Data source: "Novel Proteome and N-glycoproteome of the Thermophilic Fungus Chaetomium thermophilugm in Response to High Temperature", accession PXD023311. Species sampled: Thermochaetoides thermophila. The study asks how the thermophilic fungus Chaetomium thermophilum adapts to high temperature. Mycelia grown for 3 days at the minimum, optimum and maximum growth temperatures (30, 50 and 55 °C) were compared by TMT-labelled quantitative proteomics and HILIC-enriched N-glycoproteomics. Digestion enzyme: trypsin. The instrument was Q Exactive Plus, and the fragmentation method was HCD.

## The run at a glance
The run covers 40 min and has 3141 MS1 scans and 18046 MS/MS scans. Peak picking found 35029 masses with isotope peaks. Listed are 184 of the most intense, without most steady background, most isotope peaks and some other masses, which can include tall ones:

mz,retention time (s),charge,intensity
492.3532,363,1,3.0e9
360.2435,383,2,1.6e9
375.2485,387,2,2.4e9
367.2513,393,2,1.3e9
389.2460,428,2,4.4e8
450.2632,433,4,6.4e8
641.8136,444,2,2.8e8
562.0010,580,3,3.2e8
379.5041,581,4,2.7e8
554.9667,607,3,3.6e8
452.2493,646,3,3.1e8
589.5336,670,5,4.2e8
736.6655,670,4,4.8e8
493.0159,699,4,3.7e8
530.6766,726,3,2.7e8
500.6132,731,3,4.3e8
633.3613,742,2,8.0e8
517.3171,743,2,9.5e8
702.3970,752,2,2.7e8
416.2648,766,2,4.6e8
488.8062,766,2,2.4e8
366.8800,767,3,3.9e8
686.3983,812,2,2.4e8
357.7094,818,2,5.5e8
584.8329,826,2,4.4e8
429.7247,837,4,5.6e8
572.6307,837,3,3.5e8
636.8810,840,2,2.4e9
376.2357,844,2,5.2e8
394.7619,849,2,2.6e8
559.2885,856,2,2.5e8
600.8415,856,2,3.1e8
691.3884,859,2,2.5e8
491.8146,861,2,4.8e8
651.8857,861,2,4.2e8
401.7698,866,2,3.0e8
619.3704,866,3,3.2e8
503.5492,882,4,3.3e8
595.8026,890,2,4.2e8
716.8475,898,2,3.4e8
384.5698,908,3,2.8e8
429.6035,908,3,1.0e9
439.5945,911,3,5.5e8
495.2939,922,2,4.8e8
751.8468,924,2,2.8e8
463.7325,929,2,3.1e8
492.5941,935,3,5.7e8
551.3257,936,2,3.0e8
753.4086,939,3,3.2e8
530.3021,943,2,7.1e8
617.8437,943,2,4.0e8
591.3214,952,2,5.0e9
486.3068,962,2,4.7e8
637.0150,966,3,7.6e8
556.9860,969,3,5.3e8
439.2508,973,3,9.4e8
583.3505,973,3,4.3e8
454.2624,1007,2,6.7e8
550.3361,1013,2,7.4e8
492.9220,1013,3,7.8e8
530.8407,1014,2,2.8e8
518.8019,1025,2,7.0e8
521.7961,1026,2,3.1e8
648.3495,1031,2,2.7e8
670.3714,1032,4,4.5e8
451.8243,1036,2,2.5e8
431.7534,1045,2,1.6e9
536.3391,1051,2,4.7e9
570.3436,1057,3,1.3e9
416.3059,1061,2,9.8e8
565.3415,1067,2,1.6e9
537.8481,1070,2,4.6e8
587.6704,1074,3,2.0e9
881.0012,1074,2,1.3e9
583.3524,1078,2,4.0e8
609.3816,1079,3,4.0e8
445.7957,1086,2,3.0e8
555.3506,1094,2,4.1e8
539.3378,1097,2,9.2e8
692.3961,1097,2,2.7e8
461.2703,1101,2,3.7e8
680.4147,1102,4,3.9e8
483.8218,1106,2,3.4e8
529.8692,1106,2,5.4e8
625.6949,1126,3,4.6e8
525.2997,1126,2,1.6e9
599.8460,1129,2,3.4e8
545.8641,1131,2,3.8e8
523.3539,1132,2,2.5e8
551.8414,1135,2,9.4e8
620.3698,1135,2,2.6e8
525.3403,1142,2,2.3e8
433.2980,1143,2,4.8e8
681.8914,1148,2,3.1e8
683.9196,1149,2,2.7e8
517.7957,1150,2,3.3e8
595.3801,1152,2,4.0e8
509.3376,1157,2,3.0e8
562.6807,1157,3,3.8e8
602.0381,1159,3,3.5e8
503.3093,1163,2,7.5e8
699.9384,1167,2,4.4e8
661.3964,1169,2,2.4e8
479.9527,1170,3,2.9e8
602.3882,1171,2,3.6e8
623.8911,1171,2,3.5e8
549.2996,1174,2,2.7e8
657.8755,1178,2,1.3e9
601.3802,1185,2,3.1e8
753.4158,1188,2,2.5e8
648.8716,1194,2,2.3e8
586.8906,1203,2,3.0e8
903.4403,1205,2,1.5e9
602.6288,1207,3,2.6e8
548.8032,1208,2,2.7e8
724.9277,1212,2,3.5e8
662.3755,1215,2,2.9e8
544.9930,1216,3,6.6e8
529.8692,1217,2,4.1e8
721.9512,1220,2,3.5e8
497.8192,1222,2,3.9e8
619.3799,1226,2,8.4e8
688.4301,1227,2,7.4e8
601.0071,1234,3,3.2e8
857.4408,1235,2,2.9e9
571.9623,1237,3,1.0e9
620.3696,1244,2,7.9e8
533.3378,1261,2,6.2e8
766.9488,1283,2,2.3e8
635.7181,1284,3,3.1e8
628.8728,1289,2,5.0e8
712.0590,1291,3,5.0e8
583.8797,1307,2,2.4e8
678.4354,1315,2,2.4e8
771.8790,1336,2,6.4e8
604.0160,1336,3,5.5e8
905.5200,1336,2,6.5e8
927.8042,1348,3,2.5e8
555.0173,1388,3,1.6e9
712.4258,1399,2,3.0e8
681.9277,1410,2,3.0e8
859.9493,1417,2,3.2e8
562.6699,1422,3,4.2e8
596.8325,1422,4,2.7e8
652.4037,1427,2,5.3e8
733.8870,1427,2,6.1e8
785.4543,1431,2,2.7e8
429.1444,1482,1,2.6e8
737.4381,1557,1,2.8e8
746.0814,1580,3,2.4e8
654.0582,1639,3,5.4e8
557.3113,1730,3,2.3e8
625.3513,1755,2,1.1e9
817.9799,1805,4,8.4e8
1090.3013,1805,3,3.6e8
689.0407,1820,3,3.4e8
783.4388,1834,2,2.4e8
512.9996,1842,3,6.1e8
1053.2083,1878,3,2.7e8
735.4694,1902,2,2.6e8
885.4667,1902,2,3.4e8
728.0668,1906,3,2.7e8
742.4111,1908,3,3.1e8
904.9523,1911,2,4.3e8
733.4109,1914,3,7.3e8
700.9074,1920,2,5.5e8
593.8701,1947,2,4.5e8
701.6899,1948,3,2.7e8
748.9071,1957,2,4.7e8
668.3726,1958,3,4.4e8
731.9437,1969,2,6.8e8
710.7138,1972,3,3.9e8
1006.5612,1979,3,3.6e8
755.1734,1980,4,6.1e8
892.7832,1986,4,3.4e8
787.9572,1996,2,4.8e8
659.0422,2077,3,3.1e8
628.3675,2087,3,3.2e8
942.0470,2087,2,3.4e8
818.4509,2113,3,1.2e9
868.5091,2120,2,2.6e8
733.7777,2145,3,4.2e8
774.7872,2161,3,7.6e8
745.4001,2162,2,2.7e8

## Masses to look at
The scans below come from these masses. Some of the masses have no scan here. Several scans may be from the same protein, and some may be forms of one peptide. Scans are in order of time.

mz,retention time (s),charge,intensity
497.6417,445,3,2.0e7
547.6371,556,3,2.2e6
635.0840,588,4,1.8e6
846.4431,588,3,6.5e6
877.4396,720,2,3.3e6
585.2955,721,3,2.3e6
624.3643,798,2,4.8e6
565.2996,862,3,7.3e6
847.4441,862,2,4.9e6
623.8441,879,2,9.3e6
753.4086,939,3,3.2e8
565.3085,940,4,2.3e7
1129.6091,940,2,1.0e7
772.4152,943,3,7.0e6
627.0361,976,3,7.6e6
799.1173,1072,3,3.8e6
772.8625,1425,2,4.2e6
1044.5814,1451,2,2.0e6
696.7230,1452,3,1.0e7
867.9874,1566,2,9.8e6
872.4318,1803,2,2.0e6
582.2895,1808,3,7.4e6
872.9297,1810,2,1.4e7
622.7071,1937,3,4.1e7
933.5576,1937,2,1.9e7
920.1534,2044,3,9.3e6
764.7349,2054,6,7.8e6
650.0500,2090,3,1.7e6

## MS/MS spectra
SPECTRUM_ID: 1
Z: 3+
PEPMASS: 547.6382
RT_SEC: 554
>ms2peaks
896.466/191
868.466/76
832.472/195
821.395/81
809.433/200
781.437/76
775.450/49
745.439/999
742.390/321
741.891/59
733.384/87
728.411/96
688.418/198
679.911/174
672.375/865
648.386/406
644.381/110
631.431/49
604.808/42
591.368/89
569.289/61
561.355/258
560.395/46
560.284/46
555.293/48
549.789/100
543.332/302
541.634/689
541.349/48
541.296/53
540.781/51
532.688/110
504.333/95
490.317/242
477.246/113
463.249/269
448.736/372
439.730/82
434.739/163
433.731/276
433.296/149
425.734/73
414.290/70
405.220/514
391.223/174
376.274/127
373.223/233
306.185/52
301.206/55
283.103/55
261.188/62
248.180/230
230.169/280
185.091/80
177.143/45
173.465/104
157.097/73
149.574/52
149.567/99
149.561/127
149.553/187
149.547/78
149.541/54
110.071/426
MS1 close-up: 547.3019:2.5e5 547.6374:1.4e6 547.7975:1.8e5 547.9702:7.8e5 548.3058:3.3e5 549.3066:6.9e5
First choice: none found

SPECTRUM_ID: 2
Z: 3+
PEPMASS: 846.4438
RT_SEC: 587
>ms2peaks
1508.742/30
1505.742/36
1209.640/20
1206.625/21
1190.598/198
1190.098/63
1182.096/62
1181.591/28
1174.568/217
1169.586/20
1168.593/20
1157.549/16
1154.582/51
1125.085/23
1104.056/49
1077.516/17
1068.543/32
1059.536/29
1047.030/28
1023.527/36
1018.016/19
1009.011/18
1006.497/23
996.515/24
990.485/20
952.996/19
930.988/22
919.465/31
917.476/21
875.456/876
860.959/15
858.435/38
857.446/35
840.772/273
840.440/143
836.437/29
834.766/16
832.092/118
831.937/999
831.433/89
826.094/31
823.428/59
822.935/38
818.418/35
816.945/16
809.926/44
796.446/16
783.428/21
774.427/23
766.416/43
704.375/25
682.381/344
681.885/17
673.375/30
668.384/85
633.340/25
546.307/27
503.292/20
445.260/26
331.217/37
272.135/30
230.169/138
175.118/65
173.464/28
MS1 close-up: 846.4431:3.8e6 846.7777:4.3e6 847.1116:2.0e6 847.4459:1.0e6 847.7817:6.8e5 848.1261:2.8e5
First choice: (tmt)-TNTSANTSK(tmt)PSDPTSSTINR
Assignment confidence: very high
Other contenders: none close
Fragment ions:
175.118  y1+
230.169  tag ion
272.135  y2-NH3+
331.217  b1+
445.260  b2+
503.292  y4+
546.307  b3+
633.340  b4+
673.375  b9-H2O++
682.381  b9++
704.375  b5+
766.416  y12++
774.427  b11++
809.926  y13++
818.418  b6+
822.935  b12-H2O++
823.428  b12-NH3++
831.937  b12++
840.440  precursor-H2O+++
840.772  precursor-NH3+++
857.446  y8-H2O+
858.435  y8-NH3+
875.456  y8+
917.476  y15++
919.465  b7+
930.988  b14++
952.996  y16++
990.485  y9+
996.515  y17++
1006.497  b8+
1009.011  b16-H2O++
1018.016  b16++
1047.030  y18++
1059.536  b17-H2O++
1068.543  b17++
1077.516  y10+
1104.056  y19++
1125.085  b18++
1157.549  y11-NH3+
1174.568  y11+
1182.096  b19++

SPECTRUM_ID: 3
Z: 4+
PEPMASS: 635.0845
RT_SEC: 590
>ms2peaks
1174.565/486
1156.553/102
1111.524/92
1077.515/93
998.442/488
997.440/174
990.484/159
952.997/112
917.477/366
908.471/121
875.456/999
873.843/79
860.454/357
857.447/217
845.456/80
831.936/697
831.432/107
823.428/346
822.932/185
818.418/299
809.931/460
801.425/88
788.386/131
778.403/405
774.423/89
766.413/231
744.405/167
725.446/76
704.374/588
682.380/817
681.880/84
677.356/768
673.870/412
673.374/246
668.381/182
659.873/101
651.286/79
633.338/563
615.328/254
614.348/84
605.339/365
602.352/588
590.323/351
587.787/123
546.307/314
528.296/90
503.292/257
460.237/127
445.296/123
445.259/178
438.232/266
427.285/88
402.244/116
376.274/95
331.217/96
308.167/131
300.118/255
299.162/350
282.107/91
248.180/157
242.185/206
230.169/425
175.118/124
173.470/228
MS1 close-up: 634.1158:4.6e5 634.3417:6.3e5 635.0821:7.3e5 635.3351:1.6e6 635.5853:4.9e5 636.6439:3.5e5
Same neutral mass as scan 2, at another charge and at about the same time. Recurring here: scan 2's y8+, y9+, y10+, y11+, y12++, y13++, y15++ and y16++.
First choice: (tmt)-TNTSANTSK(tmt)PSDPTSSTINR
Assignment confidence: very high
Other contenders: none close
Fragment ions:
175.118  y1+
230.169  tag ion
282.107  internal PSD-H2O
300.118  internal PSD
331.217  b1+
402.244  y3+
427.285  internal SK(tmt)-H2O
438.232  y8++
445.259  b2+
445.296  internal SK(tmt)
503.292  y4+
528.296  b3-H2O+
546.307  b3+
587.787  y11++
590.323  y5+
605.339  a4+
615.328  b4-H2O+
633.338  b4+
673.374  b9-H2O++
673.870  b9-NH3++
677.356  y6+
682.380  b9++
704.374  b5+
766.413  y12++
774.423  b11++
778.403  y7+
801.425  y13-NH3++
809.931  y13++
818.418  b6+
822.932  b12-H2O++
823.428  b12-NH3++
831.936  b12++
857.447  y8-H2O+
860.454  y14++
875.456  y8+
908.471  y15-H2O++
917.477  y15++
952.997  y16++
990.484  y9+
1077.515  y10+
1156.553  y11-H2O+
1174.565  y11+

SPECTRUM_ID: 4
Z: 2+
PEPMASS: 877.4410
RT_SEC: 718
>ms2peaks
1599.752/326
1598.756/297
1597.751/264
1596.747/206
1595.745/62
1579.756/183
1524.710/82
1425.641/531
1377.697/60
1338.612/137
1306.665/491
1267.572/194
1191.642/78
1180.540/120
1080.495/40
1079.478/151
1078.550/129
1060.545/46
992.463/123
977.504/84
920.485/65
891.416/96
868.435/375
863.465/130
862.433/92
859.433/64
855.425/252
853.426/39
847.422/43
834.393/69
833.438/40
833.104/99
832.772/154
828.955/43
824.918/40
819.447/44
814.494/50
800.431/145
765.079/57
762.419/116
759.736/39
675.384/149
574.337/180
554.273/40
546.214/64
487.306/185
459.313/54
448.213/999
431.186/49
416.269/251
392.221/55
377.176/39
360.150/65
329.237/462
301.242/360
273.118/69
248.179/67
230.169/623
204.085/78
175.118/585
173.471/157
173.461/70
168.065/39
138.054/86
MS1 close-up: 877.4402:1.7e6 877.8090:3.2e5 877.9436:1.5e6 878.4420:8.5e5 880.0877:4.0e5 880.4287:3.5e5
First choice: (tmt)-VSASTSTGGTLDASDR
Assignment confidence: very high
Other contenders: none close
Fragment ions:
175.118  y1+
230.169  tag ion
273.118  y2-NH3+
301.242  a1+
329.237  b1+
360.150  y3-NH3+
377.176  y3+
416.269  b2+
431.186  y4-NH3+
448.213  y4+
459.313  a3+
487.306  b3+
546.214  y5-NH3+
574.337  b4+
675.384  b5+
762.419  b6+
834.393  y8+
863.465  b7+
868.435  precursor-H2O++
891.416  y9+
920.485  b8+
977.504  b9+
992.463  y10+
1060.545  b10-H2O+
1078.550  b10+
1180.540  y12+
1191.642  b11+
1267.572  y13+
1306.665  b12+
1338.612  y14+
1377.697  b13+
1425.641  y15+
1579.756  b15+

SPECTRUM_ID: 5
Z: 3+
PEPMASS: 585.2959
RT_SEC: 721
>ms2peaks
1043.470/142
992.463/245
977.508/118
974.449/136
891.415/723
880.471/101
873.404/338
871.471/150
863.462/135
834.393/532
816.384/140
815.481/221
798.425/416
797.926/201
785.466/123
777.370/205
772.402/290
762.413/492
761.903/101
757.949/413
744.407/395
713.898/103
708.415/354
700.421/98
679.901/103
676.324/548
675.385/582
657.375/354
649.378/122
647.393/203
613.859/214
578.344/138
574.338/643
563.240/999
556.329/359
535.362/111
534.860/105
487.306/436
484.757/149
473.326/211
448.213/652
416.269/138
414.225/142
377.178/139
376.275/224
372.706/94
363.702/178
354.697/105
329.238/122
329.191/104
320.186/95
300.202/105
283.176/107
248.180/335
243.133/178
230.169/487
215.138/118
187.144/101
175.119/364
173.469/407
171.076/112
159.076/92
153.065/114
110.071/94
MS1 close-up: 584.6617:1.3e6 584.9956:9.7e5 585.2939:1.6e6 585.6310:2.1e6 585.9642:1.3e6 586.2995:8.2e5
The same neutral mass as scan 4, in a different charge state and at about the same time. The peaks in common include that scan's b7+, b9+, y1+, y3+, y4+, y8+, y9+ and y10+.
First choice: (tmt)-VSASTSTGGTLDASDR
Assignment confidence: very high
Other contenders: none close
Fragment ions:
159.076  internal SA
175.119  y1+
187.144  internal TL-CO
215.138  internal TL
230.169  tag ion
329.238  b1+
377.178  y3+
416.269  b2+
448.213  y4+
487.306  b3+
556.329  b4-H2O+
563.240  y5+
574.338  b4+
647.393  a5+
657.375  b5-H2O+
675.385  b5+
676.324  y6+
744.407  b6-H2O+
762.413  b6+
777.370  y7+
816.384  y8-H2O+
834.393  y8+
863.462  b7+
873.404  y9-H2O+
891.415  y9+
974.449  y10-H2O+
977.508  b9+
992.463  y10+

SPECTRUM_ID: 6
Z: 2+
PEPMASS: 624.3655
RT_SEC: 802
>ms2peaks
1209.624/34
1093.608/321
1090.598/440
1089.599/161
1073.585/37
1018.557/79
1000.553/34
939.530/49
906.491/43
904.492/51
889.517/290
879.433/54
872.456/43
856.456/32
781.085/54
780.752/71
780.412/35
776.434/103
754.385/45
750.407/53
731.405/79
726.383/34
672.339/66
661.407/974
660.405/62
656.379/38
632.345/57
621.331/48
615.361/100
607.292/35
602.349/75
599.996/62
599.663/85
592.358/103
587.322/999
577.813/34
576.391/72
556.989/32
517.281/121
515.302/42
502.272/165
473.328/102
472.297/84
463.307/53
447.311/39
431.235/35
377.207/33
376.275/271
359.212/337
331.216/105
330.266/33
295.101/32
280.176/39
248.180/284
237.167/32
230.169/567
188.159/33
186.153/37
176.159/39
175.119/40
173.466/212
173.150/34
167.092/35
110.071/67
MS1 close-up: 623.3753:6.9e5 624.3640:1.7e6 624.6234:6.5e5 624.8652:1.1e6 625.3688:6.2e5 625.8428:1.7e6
First choice: (tmt)-EIDPSTK(tmt)
Assignment confidence: very low
Other contenders: none close
Fragment ions:
230.169  tag ion
331.216  a1+
359.212  b1+
376.275  y1+
472.297  b2+
587.322  b3+
615.361  precursor-H2O++
661.407  y4+
776.434  y5+
872.456  b6+
889.517  y6+

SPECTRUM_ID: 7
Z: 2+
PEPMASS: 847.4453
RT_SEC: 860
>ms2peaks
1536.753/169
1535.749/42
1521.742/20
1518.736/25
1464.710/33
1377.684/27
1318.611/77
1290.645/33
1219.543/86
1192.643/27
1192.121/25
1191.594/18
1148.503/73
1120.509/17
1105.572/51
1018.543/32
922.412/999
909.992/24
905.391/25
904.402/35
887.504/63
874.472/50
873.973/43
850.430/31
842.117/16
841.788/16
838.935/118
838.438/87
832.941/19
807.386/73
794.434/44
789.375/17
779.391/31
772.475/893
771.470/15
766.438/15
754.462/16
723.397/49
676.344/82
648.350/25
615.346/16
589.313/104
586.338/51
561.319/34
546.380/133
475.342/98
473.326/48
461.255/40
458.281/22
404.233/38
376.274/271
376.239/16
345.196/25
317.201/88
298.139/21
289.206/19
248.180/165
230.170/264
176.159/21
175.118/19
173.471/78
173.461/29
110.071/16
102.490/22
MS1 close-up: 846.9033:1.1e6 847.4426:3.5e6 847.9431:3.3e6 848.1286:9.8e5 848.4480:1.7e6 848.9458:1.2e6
First choice: (tmt)-SSGQSMDPEAVK(tmt)
Assignment confidence: very high
Other contenders: none close
Fragment ions:
230.170  tag ion
289.206  a1+
298.139  internal PEA
317.201  b1+
376.239  a2+
376.274  y1+
404.233  b2+
461.255  b3+
475.342  y2+
546.380  y3+
561.319  a4+
589.313  b4+
648.350  a5+
676.344  b5+
754.462  y5-H2O+
772.475  y5+
779.391  a6+
789.375  b6-H2O+
807.386  b6+
838.438  precursor-H2O++
838.935  precursor-NH3++
887.504  y6+
904.402  b7-H2O+
905.391  b7-NH3+
922.412  b7+
1018.543  y7+
1105.572  y8+
1120.509  a9+
1148.503  b9+
1219.543  b10+
1290.645  y10+
1318.611  b11+
1377.684  y11+

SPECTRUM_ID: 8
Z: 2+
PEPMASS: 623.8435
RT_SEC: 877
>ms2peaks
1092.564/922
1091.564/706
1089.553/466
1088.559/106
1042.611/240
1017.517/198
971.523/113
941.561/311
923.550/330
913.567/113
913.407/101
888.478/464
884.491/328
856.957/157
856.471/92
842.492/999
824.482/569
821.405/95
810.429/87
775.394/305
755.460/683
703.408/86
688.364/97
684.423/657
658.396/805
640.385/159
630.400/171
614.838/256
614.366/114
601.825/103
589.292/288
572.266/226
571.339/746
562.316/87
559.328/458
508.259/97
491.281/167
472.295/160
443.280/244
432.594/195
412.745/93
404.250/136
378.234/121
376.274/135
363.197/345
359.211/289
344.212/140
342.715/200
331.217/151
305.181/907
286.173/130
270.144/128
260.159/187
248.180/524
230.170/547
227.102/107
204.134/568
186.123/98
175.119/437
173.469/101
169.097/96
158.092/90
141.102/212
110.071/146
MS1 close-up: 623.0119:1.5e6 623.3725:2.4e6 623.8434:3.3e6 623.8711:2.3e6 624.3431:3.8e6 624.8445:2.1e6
First choice: (tmt)-ELSVPESTR
Assignment confidence: very high
Other contenders: none close
Fragment ions:
158.092  y1-NH3+
175.119  y1+
230.170  tag ion
331.217  a1+
359.211  b1+
363.197  y3+
472.295  b2+
559.328  b3+
572.266  y5-NH3+
589.292  y5+
614.838  precursor-H2O++
630.400  a4+
640.385  b4-H2O+
658.396  b4+
688.364  y6+
775.394  y7+
884.491  b6+
888.478  y8+
971.523  b7+

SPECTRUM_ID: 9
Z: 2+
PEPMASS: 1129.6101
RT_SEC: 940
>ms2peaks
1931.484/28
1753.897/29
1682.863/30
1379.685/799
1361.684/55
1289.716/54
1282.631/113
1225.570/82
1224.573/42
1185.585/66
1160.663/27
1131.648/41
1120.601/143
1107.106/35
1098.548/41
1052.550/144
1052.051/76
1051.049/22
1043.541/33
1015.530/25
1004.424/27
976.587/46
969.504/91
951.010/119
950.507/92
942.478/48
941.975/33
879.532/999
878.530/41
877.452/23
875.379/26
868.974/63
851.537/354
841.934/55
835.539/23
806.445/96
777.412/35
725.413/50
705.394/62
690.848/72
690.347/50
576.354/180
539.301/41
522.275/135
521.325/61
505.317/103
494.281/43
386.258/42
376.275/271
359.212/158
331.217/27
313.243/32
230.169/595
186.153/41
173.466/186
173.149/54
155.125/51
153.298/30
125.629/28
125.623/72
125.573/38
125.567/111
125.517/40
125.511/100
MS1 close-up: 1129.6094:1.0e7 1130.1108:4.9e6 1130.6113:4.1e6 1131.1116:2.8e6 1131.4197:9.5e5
First choice: (tmt)-EYK(tmt)PPSEYTEAEK(tmt)
Assignment confidence: very high
Other contenders: none close
Fragment ions:
230.169  tag ion
331.217  a1+
359.212  b1+
376.275  y1+
494.281  a2+
505.317  y2+
521.325  internal YK(tmt)
522.275  b2+
576.354  y3+
690.347  y10++
690.848  y10++ iso1
705.394  y4+
777.412  b9++
806.445  y5+
841.934  b10++
851.537  a3+
868.974  y11++
877.452  b11++
879.532  b3+
941.975  b12++
942.478  b12++ iso1
950.507  y12++
951.010  y12++ iso1
969.504  y6+
976.587  b4+
1098.548  y7+
1120.601  precursor-H2O++
1160.663  b6+
1185.585  y8+
1282.631  y9+
1289.716  b7+
1361.684  y10-H2O+
1379.685  y10+
1682.863  b10+
1753.897  b11+

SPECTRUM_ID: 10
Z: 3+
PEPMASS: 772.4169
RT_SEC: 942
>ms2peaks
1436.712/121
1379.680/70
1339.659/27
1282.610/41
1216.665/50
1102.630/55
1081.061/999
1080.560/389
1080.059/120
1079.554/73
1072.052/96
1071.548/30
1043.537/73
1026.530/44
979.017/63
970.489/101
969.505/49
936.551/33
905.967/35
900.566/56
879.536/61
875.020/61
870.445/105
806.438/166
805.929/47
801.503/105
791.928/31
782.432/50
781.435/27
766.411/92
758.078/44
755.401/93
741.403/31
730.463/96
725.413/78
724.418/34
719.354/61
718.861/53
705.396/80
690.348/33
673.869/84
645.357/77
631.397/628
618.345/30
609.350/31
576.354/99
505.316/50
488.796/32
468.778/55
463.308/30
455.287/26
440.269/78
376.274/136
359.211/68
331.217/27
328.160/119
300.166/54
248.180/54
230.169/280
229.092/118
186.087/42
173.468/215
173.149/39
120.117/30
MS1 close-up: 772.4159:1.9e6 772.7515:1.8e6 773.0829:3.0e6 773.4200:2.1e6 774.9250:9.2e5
Against scan 9, the neutral mass is about 57.02 Da heavier. The peaks in common include scan 9's b1+, b3+, y1+, y2+, y3+, y4+, y5+ and y6+. Moved by the same mass, divided by the ion's charge: scan 9's b9++ to 805.929, b10++ to 870.445, b11++ to 905.967, b12++ to 970.489, y9+ to 1339.659.
First choice: (tmt)-EYK(tmt)PPSE(cam)YTEAEK(tmt)
Assignment confidence: low
Other contenders: none close
Fragment ions:
230.169  tag ion
331.217  a1+
359.211  b1+
376.274  y1+
440.269  b3++
488.796  b4++
505.316  y2+
576.354  y3+
673.869  b7++
705.396  y4+
718.861  y10++
755.401  b8++
766.411  precursor-H2O+++
805.929  b9++
806.438  y5+
870.445  b10++
879.536  b3+
905.967  b11++
969.505  y6+
970.489  b12++
979.017  y12++
1339.659  y9+
1436.712  y10+

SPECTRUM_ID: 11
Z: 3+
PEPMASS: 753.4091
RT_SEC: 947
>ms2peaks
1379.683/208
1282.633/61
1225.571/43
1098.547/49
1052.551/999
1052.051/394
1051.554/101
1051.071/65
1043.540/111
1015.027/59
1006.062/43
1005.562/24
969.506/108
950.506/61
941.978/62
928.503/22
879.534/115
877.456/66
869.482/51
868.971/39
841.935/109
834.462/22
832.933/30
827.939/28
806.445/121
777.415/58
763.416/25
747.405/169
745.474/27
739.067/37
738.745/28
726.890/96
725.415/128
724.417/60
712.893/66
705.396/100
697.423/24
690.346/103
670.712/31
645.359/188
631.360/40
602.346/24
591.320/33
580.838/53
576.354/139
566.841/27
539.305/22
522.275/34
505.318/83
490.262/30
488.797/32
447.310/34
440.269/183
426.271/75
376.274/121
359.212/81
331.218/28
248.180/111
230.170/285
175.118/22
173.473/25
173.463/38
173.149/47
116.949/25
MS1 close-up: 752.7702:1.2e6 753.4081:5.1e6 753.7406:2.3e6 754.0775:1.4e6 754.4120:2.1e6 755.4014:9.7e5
Same neutral mass as scan 9, at another charge and at about the same time. Recurring here: scan 9's y5+, y6+, y7+, y9+, y10+, y10++, y11++ and y12++.
First choice: (tmt)-EYK(tmt)PPSEYTEAEK(tmt)
Assignment confidence: very high
Other contenders: none close
Fragment ions:
230.170  tag ion
331.218  a1+
359.212  b1+
376.274  y1+
440.269  b3++
488.797  b4++
505.318  y2+
522.275  b2+
576.354  y3+
580.838  b6++
645.359  b7++
690.346  y10++
705.396  y4+
726.890  b8++
747.405  precursor-H2O+++
777.415  b9++
806.445  y5+
832.933  b10-H2O++
841.935  b10++
868.971  y11++
877.456  b11++
879.534  b3+
941.978  b12++
950.506  y12++
969.506  y6+
1098.547  y7+
1282.633  y9+
1379.683  y10+

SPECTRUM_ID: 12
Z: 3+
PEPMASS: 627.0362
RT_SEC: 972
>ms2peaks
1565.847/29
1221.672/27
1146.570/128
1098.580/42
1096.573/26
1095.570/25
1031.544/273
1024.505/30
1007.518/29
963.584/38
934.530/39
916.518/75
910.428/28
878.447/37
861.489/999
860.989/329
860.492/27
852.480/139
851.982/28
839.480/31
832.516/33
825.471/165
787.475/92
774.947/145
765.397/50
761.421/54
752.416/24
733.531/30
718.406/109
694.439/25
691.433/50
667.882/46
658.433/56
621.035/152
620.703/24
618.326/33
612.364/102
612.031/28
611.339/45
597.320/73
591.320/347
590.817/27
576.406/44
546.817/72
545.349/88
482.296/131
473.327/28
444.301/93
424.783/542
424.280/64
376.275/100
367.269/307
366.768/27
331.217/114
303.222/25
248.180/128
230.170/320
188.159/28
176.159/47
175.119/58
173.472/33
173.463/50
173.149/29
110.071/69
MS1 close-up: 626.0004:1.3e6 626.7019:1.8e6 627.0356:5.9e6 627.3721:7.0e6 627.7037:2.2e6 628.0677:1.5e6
First choice: (tmt)-TITIEEN(deam)DK(tmt)K(tmt)
Assignment confidence: very high
Other contenders: none close
Fragment ions:
230.170  tag ion
303.222  a1+
331.217  b1+
367.269  y2++
376.275  y1+
424.783  y3++
444.301  b2+
482.296  y4++
545.349  b3+
546.817  y5++
611.339  y6++
621.035  precursor-H2O+++
658.433  b4+
667.882  y7++
718.406  y8++
733.531  y2+
752.416  b9++
774.947  y9++
787.475  b5+
916.518  b6+
963.584  y4+
1031.544  b7+
1146.570  b8+
1221.672  y6+

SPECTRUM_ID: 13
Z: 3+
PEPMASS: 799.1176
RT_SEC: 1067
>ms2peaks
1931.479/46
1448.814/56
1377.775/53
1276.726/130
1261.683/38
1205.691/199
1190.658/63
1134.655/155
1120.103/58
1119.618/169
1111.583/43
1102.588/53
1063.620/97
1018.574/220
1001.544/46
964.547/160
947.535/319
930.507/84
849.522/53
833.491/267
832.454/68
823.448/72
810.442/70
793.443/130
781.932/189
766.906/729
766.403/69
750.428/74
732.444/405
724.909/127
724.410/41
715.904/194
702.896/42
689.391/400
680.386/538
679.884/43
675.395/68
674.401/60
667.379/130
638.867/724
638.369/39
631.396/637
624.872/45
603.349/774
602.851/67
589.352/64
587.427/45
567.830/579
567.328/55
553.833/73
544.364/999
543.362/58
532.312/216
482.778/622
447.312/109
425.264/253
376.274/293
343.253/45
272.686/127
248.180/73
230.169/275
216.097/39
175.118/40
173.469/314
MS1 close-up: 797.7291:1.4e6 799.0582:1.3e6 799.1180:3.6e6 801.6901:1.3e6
First choice: (tmt)-K(tmt)FDDVAAATANTTSPAK(tmt)
Assignment confidence: very high
Other contenders: none close
Fragment ions:
216.097  internal NT
230.169  tag ion
272.686  y3++
376.274  y1+
425.264  b3++
447.312  y2+
482.778  b4++
532.312  b5++
544.364  y3+
567.830  b6++
587.427  b1+
603.349  b7++
631.396  y4+
638.867  b8++
680.386  b9-H2O++
689.391  b9++
715.904  b10-H2O++
724.909  b10++
732.444  y5+
781.932  b11++
793.443  precursor-NH3+++
823.448  b12-H2O++
832.454  b12++
833.491  y6+
849.522  b3+
930.507  y7-NH3+
947.535  y7+
964.547  b4+
1001.544  y8-NH3+
1018.574  y8+
1063.620  b5+
1102.588  y9-NH3+
1119.618  y9+
1134.655  b6+
1190.658  y10+
1205.691  b7+
1261.683  y11+
1276.726  b8+
1377.775  b9+
1448.814  b10+

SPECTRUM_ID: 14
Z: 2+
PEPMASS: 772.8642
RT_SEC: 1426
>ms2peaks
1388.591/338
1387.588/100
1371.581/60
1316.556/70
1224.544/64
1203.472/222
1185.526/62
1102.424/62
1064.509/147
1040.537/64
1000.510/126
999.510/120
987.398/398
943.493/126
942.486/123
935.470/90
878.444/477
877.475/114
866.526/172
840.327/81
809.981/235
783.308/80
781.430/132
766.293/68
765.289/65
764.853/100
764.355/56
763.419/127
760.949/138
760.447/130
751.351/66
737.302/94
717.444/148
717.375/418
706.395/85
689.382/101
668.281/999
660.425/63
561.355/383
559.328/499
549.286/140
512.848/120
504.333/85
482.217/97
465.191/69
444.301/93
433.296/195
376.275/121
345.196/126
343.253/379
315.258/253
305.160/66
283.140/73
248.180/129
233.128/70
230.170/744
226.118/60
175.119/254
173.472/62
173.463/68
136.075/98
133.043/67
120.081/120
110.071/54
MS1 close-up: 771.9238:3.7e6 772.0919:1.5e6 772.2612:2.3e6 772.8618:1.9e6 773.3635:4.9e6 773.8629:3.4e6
First choice: (tmt)-ITDFGNGEC(cam)FR
Assignment confidence: high
Other contenders: none close
Fragment ions:
120.081  F immonium
133.043  C(cam) immonium
175.119  y1+
230.170  tag ion
305.160  y2-NH3+
315.258  a1+
343.253  b1+
444.301  b2+
465.191  y3-NH3+
482.217  y3+
559.328  b3+
668.281  y5+
706.395  b4+
763.419  b5+
764.355  precursor-NH3++
764.853  precursor-NH3++ iso1
765.289  y6-NH3+

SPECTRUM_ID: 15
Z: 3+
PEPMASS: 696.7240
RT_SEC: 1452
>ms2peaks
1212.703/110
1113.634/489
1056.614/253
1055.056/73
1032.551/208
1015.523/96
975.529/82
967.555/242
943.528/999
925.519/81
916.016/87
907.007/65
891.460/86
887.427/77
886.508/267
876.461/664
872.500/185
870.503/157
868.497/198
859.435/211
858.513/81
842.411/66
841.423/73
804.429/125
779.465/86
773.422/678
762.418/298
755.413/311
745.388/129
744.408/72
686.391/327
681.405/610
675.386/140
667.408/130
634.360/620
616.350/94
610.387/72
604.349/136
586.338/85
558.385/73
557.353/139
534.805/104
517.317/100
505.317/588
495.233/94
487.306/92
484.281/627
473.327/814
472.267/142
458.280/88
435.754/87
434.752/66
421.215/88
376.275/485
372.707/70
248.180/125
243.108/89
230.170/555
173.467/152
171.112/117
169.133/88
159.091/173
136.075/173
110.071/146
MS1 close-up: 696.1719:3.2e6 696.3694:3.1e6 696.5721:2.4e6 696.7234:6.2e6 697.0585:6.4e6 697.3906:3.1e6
First choice: (tmt)-VEVESIGLGVNQEEK(tmt)
Assignment confidence: very high
Other contenders: none close
Fragment ions:
171.112  internal IG
230.170  tag ion
243.108  internal NQ
372.707  y4-H2O++
376.275  y1+
458.280  b2+
487.306  y2-H2O+
505.317  y2+
557.353  b3+
616.350  y3-H2O+
634.360  y3+
686.391  b4+
744.408  y4-H2O+
745.388  y4-NH3+
755.413  b5-H2O+
762.418  y4+
773.422  b5+
858.513  a6+
859.435  y5-NH3+
868.497  b6-H2O+
876.461  y5+
886.508  b6+
925.519  b7-H2O+
943.528  b7+
975.529  y6+
1015.523  y7-NH3+
1032.551  y7+
1056.614  b8+
1113.634  b9+
1212.703  b10+

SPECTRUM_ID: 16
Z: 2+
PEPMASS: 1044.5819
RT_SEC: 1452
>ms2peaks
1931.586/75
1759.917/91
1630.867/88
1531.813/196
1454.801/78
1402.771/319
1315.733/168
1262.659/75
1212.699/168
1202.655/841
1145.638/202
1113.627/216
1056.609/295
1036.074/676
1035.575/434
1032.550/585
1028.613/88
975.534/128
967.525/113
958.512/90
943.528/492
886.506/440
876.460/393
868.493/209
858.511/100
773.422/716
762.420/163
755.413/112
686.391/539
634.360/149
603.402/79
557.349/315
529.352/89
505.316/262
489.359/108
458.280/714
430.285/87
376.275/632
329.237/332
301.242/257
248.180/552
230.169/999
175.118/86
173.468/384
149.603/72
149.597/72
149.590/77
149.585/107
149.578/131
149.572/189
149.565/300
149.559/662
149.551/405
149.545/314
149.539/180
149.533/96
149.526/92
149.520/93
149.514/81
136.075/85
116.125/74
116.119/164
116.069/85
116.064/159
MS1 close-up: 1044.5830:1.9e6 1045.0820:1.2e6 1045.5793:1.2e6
The same neutral mass as scan 15, in a different charge state and at about the same time. Shared peaks include that scan's b10+, y1+, y2+, y3+, y4+, y5+, y6+ and y7+.
First choice: (tmt)-VEVESIGLGVNQEEK(tmt)
Assignment confidence: very high
Other contenders: none close
Fragment ions:
230.169  tag ion
301.242  a1+
329.237  b1+
376.275  y1+
430.285  a2+
458.280  b2+
505.316  y2+
529.352  a3+
557.349  b3+
634.360  y3+
686.391  b4+
755.413  b5-H2O+
762.420  y4+
773.422  b5+
858.511  a6+
868.493  b6-H2O+
876.460  y5+
886.506  b6+
943.528  b7+
975.534  y6+
1028.613  a8+
1032.550  y7+
1035.575  precursor-H2O++
1036.074  precursor-NH3++
1056.609  b8+
1113.627  b9+
1145.638  y8+
1202.655  y9+
1212.699  b10+
1315.733  y10+
1402.771  y11+
1454.801  b12+
1531.813  y12+
1630.867  y13+
1759.917  y14+

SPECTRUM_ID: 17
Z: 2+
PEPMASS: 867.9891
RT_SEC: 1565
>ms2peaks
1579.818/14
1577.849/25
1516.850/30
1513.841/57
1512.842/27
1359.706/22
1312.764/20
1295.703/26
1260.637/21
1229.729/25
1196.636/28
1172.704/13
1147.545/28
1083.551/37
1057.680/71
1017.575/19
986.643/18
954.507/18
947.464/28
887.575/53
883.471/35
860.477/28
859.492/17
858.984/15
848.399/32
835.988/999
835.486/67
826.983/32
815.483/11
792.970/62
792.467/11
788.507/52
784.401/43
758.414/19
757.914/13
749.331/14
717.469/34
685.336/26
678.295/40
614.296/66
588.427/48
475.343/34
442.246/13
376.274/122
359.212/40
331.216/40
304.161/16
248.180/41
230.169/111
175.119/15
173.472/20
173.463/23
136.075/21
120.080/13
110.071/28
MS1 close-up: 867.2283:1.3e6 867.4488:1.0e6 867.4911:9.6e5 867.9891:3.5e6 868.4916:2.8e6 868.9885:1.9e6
First choice: (tmt)-EM(ox)GDAVVAELVK(tmt)
Assignment confidence: very high
Other contenders: none close
Fragment ions:
230.169  tag ion
331.216  a1+
359.212  b1+
376.274  y1+
442.246  b2-CH4SO+
475.343  y2+
588.427  y3+
614.296  b4-CH4SO+
678.295  b4+
685.336  b5-CH4SO+
717.469  y4+
749.331  b5+
784.401  b6-CH4SO+
788.507  y5+
835.988  precursor-CH4SO++
848.399  b6+
858.984  precursor-H2O++
859.492  precursor-H2O++ iso1
883.471  b7-CH4SO+
887.575  y6+
947.464  b7+
954.507  b8-CH4SO+
986.643  y7+
1057.680  y8+
1083.551  b9-CH4SO+
1147.545  b9+
1172.704  y9+
1196.636  b10-CH4SO+
1229.729  y10+
1260.637  b10+
1295.703  b11-CH4SO+
1312.764  y11-CH4SO+
1359.706  b11+

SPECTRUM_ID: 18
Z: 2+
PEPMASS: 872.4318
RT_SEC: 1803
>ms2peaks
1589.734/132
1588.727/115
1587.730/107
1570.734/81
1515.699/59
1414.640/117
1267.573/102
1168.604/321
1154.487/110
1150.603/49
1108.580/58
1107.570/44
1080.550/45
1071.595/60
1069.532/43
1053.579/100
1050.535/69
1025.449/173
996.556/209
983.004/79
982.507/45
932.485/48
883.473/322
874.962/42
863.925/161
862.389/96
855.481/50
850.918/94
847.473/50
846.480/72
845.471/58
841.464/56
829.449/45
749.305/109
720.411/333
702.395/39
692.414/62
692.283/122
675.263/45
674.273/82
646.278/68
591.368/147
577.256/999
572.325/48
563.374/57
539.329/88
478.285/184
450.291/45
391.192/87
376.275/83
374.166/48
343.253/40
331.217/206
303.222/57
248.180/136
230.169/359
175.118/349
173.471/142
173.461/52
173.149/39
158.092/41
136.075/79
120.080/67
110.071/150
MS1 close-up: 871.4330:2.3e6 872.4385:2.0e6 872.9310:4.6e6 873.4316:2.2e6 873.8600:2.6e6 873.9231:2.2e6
First choice: (tmt)-TFLEYLGNGETDR
Assignment confidence: high
Other contenders: none close
Fragment ions:
120.080  F immonium
136.075  Y immonium
158.092  y1-NH3+
175.118  y1+
230.169  tag ion
303.222  a1+
331.217  b1+
374.166  y3-NH3+
391.192  y3+
450.291  a2+
478.285  b2+
563.374  a3+
577.256  y5+
591.368  b3+
674.273  y6-NH3+
692.414  a4+
702.395  b4-H2O+
720.411  b4+
855.481  a5+
863.925  precursor-NH3++
883.473  b5+
996.556  b6+
1053.579  b7+
1150.603  b8-NH3+

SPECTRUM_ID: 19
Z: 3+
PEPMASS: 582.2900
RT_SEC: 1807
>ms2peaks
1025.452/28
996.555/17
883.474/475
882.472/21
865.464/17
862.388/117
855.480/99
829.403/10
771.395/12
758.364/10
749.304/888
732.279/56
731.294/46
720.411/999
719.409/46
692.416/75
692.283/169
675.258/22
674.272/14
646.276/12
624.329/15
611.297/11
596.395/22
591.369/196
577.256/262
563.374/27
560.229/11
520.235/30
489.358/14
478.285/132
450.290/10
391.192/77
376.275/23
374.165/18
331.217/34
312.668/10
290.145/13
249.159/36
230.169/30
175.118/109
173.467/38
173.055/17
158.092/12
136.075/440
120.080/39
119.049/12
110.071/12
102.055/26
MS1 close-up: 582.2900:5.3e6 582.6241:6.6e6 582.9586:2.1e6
Against scan 18, the neutral mass is about 1.00 Da heavier. The peaks in common include scan 18's b2+, b3+, b4+, b5+, b6+, y1+, y3+ and y5+.
First choice: (tmt)-TFLEYLGN(deam)GETDR
Assignment confidence: very high
Other contenders: none close
Fragment ions:
102.055  E immonium
120.080  F immonium
136.075  Y immonium
158.092  y1-NH3+
173.055  internal GN(deam)
175.118  y1+
230.169  tag ion
290.145  y2+
331.217  b1+
374.165  y3-NH3+
391.192  y3+
450.290  a2+
478.285  b2+
520.235  y4+
560.229  y5-NH3+
563.374  a3+
577.256  y5+
591.369  b3+
674.272  y6-H2O+
675.258  y6-NH3+
692.283  y6+
692.416  a4+
720.411  b4+
731.294  y7-H2O+
732.279  y7-NH3+
749.304  y7+
855.480  a5+
862.388  y8+
865.464  b5-H2O+
883.474  b5+
996.555  b6+
1025.452  y9+

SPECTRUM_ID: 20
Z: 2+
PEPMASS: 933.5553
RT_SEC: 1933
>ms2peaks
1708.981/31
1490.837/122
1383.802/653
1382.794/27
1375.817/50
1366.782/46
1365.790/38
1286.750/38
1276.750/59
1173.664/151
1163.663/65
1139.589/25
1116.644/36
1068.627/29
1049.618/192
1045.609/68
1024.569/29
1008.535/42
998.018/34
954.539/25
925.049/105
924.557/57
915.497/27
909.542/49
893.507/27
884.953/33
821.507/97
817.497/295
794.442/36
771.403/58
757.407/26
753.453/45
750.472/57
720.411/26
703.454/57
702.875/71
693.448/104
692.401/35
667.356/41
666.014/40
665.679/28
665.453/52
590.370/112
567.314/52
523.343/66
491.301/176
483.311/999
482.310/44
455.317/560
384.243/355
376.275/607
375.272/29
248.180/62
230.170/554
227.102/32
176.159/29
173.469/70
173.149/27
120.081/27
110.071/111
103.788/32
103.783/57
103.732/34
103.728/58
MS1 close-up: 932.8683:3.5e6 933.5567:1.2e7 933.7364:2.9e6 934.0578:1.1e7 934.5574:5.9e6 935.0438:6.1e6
First choice: (tmt)-PGVPLGALDNLVDK(tmt)
Assignment confidence: very high
Other contenders: none close
Fragment ions:
230.170  tag ion
376.275  y1+
384.243  b2+
455.317  a3+
483.311  b3+
491.301  y2+
567.314  internal PLGALD
590.370  y3+
665.453  a5+
692.401  y11++
693.448  b5+
703.454  y4+
750.472  b6+
817.497  y5+
821.507  b7+
915.497  y6-NH3+
924.557  precursor-H2O++
925.049  precursor-NH3++
1045.609  y7+
1049.618  b9+
1116.644  y8+
1163.663  b10+
1173.664  y9+
1276.750  b11+
1286.750  y10+
1365.790  y11-H2O+
1366.782  y11-NH3+
1375.817  b12+
1383.802  y11+
1490.837  b13+

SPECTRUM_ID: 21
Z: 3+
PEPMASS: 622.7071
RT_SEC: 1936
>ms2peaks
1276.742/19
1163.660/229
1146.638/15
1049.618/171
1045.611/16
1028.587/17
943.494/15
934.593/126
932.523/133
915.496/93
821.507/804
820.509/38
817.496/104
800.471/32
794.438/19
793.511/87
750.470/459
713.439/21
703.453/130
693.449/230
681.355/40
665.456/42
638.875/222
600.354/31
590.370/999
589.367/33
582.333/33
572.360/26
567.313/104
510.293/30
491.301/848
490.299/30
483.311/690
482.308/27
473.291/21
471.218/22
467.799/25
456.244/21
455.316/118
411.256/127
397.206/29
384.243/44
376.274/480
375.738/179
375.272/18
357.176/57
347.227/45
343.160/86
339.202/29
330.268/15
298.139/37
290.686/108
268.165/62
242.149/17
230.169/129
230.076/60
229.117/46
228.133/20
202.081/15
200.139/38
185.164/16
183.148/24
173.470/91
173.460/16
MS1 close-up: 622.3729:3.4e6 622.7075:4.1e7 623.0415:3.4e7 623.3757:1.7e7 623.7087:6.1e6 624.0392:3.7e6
The same neutral mass as scan 20, in a different charge state and at about the same time. The peaks in common include that scan's b10+, b11+, y1+, y2+, y3+, y4+, y5+ and y7+.
First choice: (tmt)-PGVPLGALDNLVDK(tmt)
Assignment confidence: very high
Other contenders: none close
Fragment ions:
200.139  internal NL-CO
202.081  internal DN-CO
228.133  internal NL
229.117  internal LD
230.076  internal DN
230.169  tag ion
242.149  internal LGA
268.165  internal PLG
339.202  internal PLGA
343.160  internal LDN
357.176  internal GALD
376.274  y1+
384.243  b2+
455.316  a3+
456.244  internal LDNL
473.291  y2-H2O+
483.311  b3+
491.301  y2+
567.313  internal PLGALD
572.360  y3-H2O+
590.370  y3+
665.456  a5+
693.449  b5+
703.453  y4+
750.470  b6+
793.511  a7+
800.471  y5-NH3+
817.496  y5+
821.507  b7+
915.496  y6-NH3+
932.523  y6+
934.593  b8+
1028.587  y7-NH3+
1045.611  y7+
1049.618  b9+
1146.638  b10-NH3+
1163.660  b10+
1276.742  b11+

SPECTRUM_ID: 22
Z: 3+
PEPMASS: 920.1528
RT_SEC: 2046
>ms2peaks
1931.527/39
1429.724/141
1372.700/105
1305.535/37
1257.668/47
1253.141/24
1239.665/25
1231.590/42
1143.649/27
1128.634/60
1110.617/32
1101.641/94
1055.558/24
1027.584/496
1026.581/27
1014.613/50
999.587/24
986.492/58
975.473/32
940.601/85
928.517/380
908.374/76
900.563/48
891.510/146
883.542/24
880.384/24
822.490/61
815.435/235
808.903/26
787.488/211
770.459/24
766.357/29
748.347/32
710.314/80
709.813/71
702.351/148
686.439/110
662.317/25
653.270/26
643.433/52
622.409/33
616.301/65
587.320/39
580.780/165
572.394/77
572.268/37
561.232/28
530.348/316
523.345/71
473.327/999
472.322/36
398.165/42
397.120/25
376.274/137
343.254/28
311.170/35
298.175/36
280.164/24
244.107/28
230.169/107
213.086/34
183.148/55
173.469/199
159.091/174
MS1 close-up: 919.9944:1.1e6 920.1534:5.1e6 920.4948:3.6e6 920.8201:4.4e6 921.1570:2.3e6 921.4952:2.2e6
First choice: (tmt)-IEDDILVTEDGWENLTNVPK(tmt)
Assignment confidence: very high
Other contenders: none close
Fragment ions:
159.091  W immonium
230.169  tag ion
244.107  internal GW
311.170  internal NVP
343.254  b1+
376.274  y1+
473.327  y2+
572.394  y3+
587.320  b3+
686.439  y4+
702.351  b4+
770.459  y5-NH3+
787.488  y5+
815.435  b5+
883.542  y6-NH3+
900.563  y6+
928.517  b6+
999.587  a7+
1014.613  y7+
1027.584  b7+
1110.617  b8-H2O+
1128.634  b8+
1143.649  y8+
1239.665  b9-H2O+
1257.668  b9+
1372.700  b10+
1429.724  b11+

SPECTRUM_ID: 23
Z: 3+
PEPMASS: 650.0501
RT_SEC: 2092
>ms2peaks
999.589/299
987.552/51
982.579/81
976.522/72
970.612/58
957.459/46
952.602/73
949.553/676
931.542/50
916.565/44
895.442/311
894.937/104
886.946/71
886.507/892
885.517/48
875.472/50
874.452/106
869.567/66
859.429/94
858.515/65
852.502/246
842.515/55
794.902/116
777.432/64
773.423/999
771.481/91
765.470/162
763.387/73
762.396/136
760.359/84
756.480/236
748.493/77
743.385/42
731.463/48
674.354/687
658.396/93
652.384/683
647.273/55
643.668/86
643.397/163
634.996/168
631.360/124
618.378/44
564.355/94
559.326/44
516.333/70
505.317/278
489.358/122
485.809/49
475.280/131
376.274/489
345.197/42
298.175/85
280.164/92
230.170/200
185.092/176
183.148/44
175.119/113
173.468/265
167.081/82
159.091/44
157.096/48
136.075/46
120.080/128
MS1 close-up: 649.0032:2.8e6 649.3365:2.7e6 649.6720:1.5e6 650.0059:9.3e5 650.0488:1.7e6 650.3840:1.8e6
First choice: (tmt)-DLTDVILPSIFEK(tmt)
Assignment confidence: very high
Other contenders: none close
Fragment ions:
120.080  F immonium
157.096  internal PS-CO
167.081  internal PS-H2O
185.092  internal PS
230.170  tag ion
280.164  internal LPS-H2O
298.175  internal LPS
345.197  b1+
376.274  y1+
475.280  y6++
505.317  y2+
559.326  b3+
652.384  y3+
674.354  b4+
765.470  y4+
773.423  b5+
852.502  y5+
858.515  a6+
886.507  b6+
931.542  y6-H2O+
949.553  y6+
999.589  b7+

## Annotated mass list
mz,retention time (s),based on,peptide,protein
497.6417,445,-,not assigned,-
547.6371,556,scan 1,not assigned,-
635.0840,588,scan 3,(tmt)-TNTSANTSK(tmt)PSDPTSSTINR,Copper-exporting ATPase-like protein (G0S8T9)
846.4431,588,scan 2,(tmt)-TNTSANTSK(tmt)PSDPTSSTINR,Copper-exporting ATPase-like protein (G0S8T9)
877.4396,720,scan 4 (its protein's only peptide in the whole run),(tmt)-VSASTSTGGTLDASDR,Exocyst complex component SEC5 (G0S5U5) (rests on one peptide)
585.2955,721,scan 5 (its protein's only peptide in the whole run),(tmt)-VSASTSTGGTLDASDR,Exocyst complex component SEC5 (G0S5U5) (rests on one peptide)
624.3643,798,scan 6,(tmt)-EIDPSTK(tmt) (only a guess),"Copper-exporting ATPase-like protein (G0S8T9), if the peptide is right"
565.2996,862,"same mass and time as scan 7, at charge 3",(tmt)-SSGQSMDPEAVK(tmt),TUG ubiquitin-like domain-containing protein (G0SBN2)
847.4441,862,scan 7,(tmt)-SSGQSMDPEAVK(tmt),TUG ubiquitin-like domain-containing protein (G0SBN2)
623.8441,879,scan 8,(tmt)-ELSVPESTR,Cleavage and polyadenylation specificity factor subunit 2 (G0S2F2)
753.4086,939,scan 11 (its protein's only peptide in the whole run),(tmt)-EYK(tmt)PPSEYTEAEK(tmt),Putative nicotinamide mononucleotide transmembrane transporter protein (G0SD11) (rests on one peptide)
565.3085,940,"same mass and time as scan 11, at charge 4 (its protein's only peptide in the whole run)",(tmt)-EYK(tmt)PPSEYTEAEK(tmt),Putative nicotinamide mononucleotide transmembrane transporter protein (G0SD11) (rests on one peptide)
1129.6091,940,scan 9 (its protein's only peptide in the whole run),(tmt)-EYK(tmt)PPSEYTEAEK(tmt),Putative nicotinamide mononucleotide transmembrane transporter protein (G0SD11) (rests on one peptide)
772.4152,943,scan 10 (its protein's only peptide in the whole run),(tmt)-EYK(tmt)PPSE(cam)YTEAEK(tmt) (uncertain),"Putative nicotinamide mononucleotide transmembrane transporter protein (G0SD11), if the peptide is right (rests on one peptide)"
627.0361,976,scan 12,(tmt)-TITIEEN(deam)DK(tmt)K(tmt),TUG ubiquitin-like domain-containing protein (G0SBN2)
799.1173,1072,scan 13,(tmt)-K(tmt)FDDVAAATANTTSPAK(tmt),Cleavage and polyadenylation specificity factor subunit 2 (G0S2F2)
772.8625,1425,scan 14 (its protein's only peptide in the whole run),(tmt)-ITDFGNGEC(cam)FR,non-specific serine/threonine protein kinase (G0S4Q9) (rests on one peptide)
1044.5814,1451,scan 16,(tmt)-VEVESIGLGVNQEEK(tmt),Cleavage and polyadenylation specificity factor subunit 2 (G0S2F2)
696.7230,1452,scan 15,(tmt)-VEVESIGLGVNQEEK(tmt),Cleavage and polyadenylation specificity factor subunit 2 (G0S2F2)
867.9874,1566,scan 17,(tmt)-EM(ox)GDAVVAELVK(tmt),3-isopropylmalate dehydrogenase (G0S522)
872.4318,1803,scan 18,(tmt)-TFLEYLGNGETDR,Serine hydroxymethyltransferase (G0S9T2)
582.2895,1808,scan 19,(tmt)-TFLEYLGN(deam)GETDR,Serine hydroxymethyltransferase (G0S9T2)
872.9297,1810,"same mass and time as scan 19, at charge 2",(tmt)-TFLEYLGN(deam)GETDR,Serine hydroxymethyltransferase (G0S9T2)
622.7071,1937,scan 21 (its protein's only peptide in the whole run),(tmt)-PGVPLGALDNLVDK(tmt),Uncharacterized protein (G0SAQ2) (rests on one peptide)
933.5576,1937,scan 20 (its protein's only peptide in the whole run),(tmt)-PGVPLGALDNLVDK(tmt),Uncharacterized protein (G0SAQ2) (rests on one peptide)
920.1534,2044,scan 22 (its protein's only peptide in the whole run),(tmt)-IEDDILVTEDGWENLTNVPK(tmt),Xaa-Pro aminopeptidase (G0S5L9) (rests on one peptide)
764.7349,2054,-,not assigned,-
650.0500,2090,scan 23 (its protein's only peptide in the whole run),(tmt)-DLTDVILPSIFEK(tmt),Uncharacterized protein (G0S6M4) (rests on one peptide)

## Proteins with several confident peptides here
- Scans 7 and 12: 2 peptides of TUG ubiquitin-like domain-containing protein (CTHT_0054180, G0SBN2, Chaetomium thermophilum). These scans cover residues 362-371 and 450-461 of its 474 residues.
- Scans 8, 13, 15 and 16: 3 peptides of Cleavage and polyadenylation specificity factor subunit 2 (CTHT_0017020, G0S2F2, Chaetomium thermophilum). These scans cover residues 486-494, 658-674 and 961-975 of its 998 residues.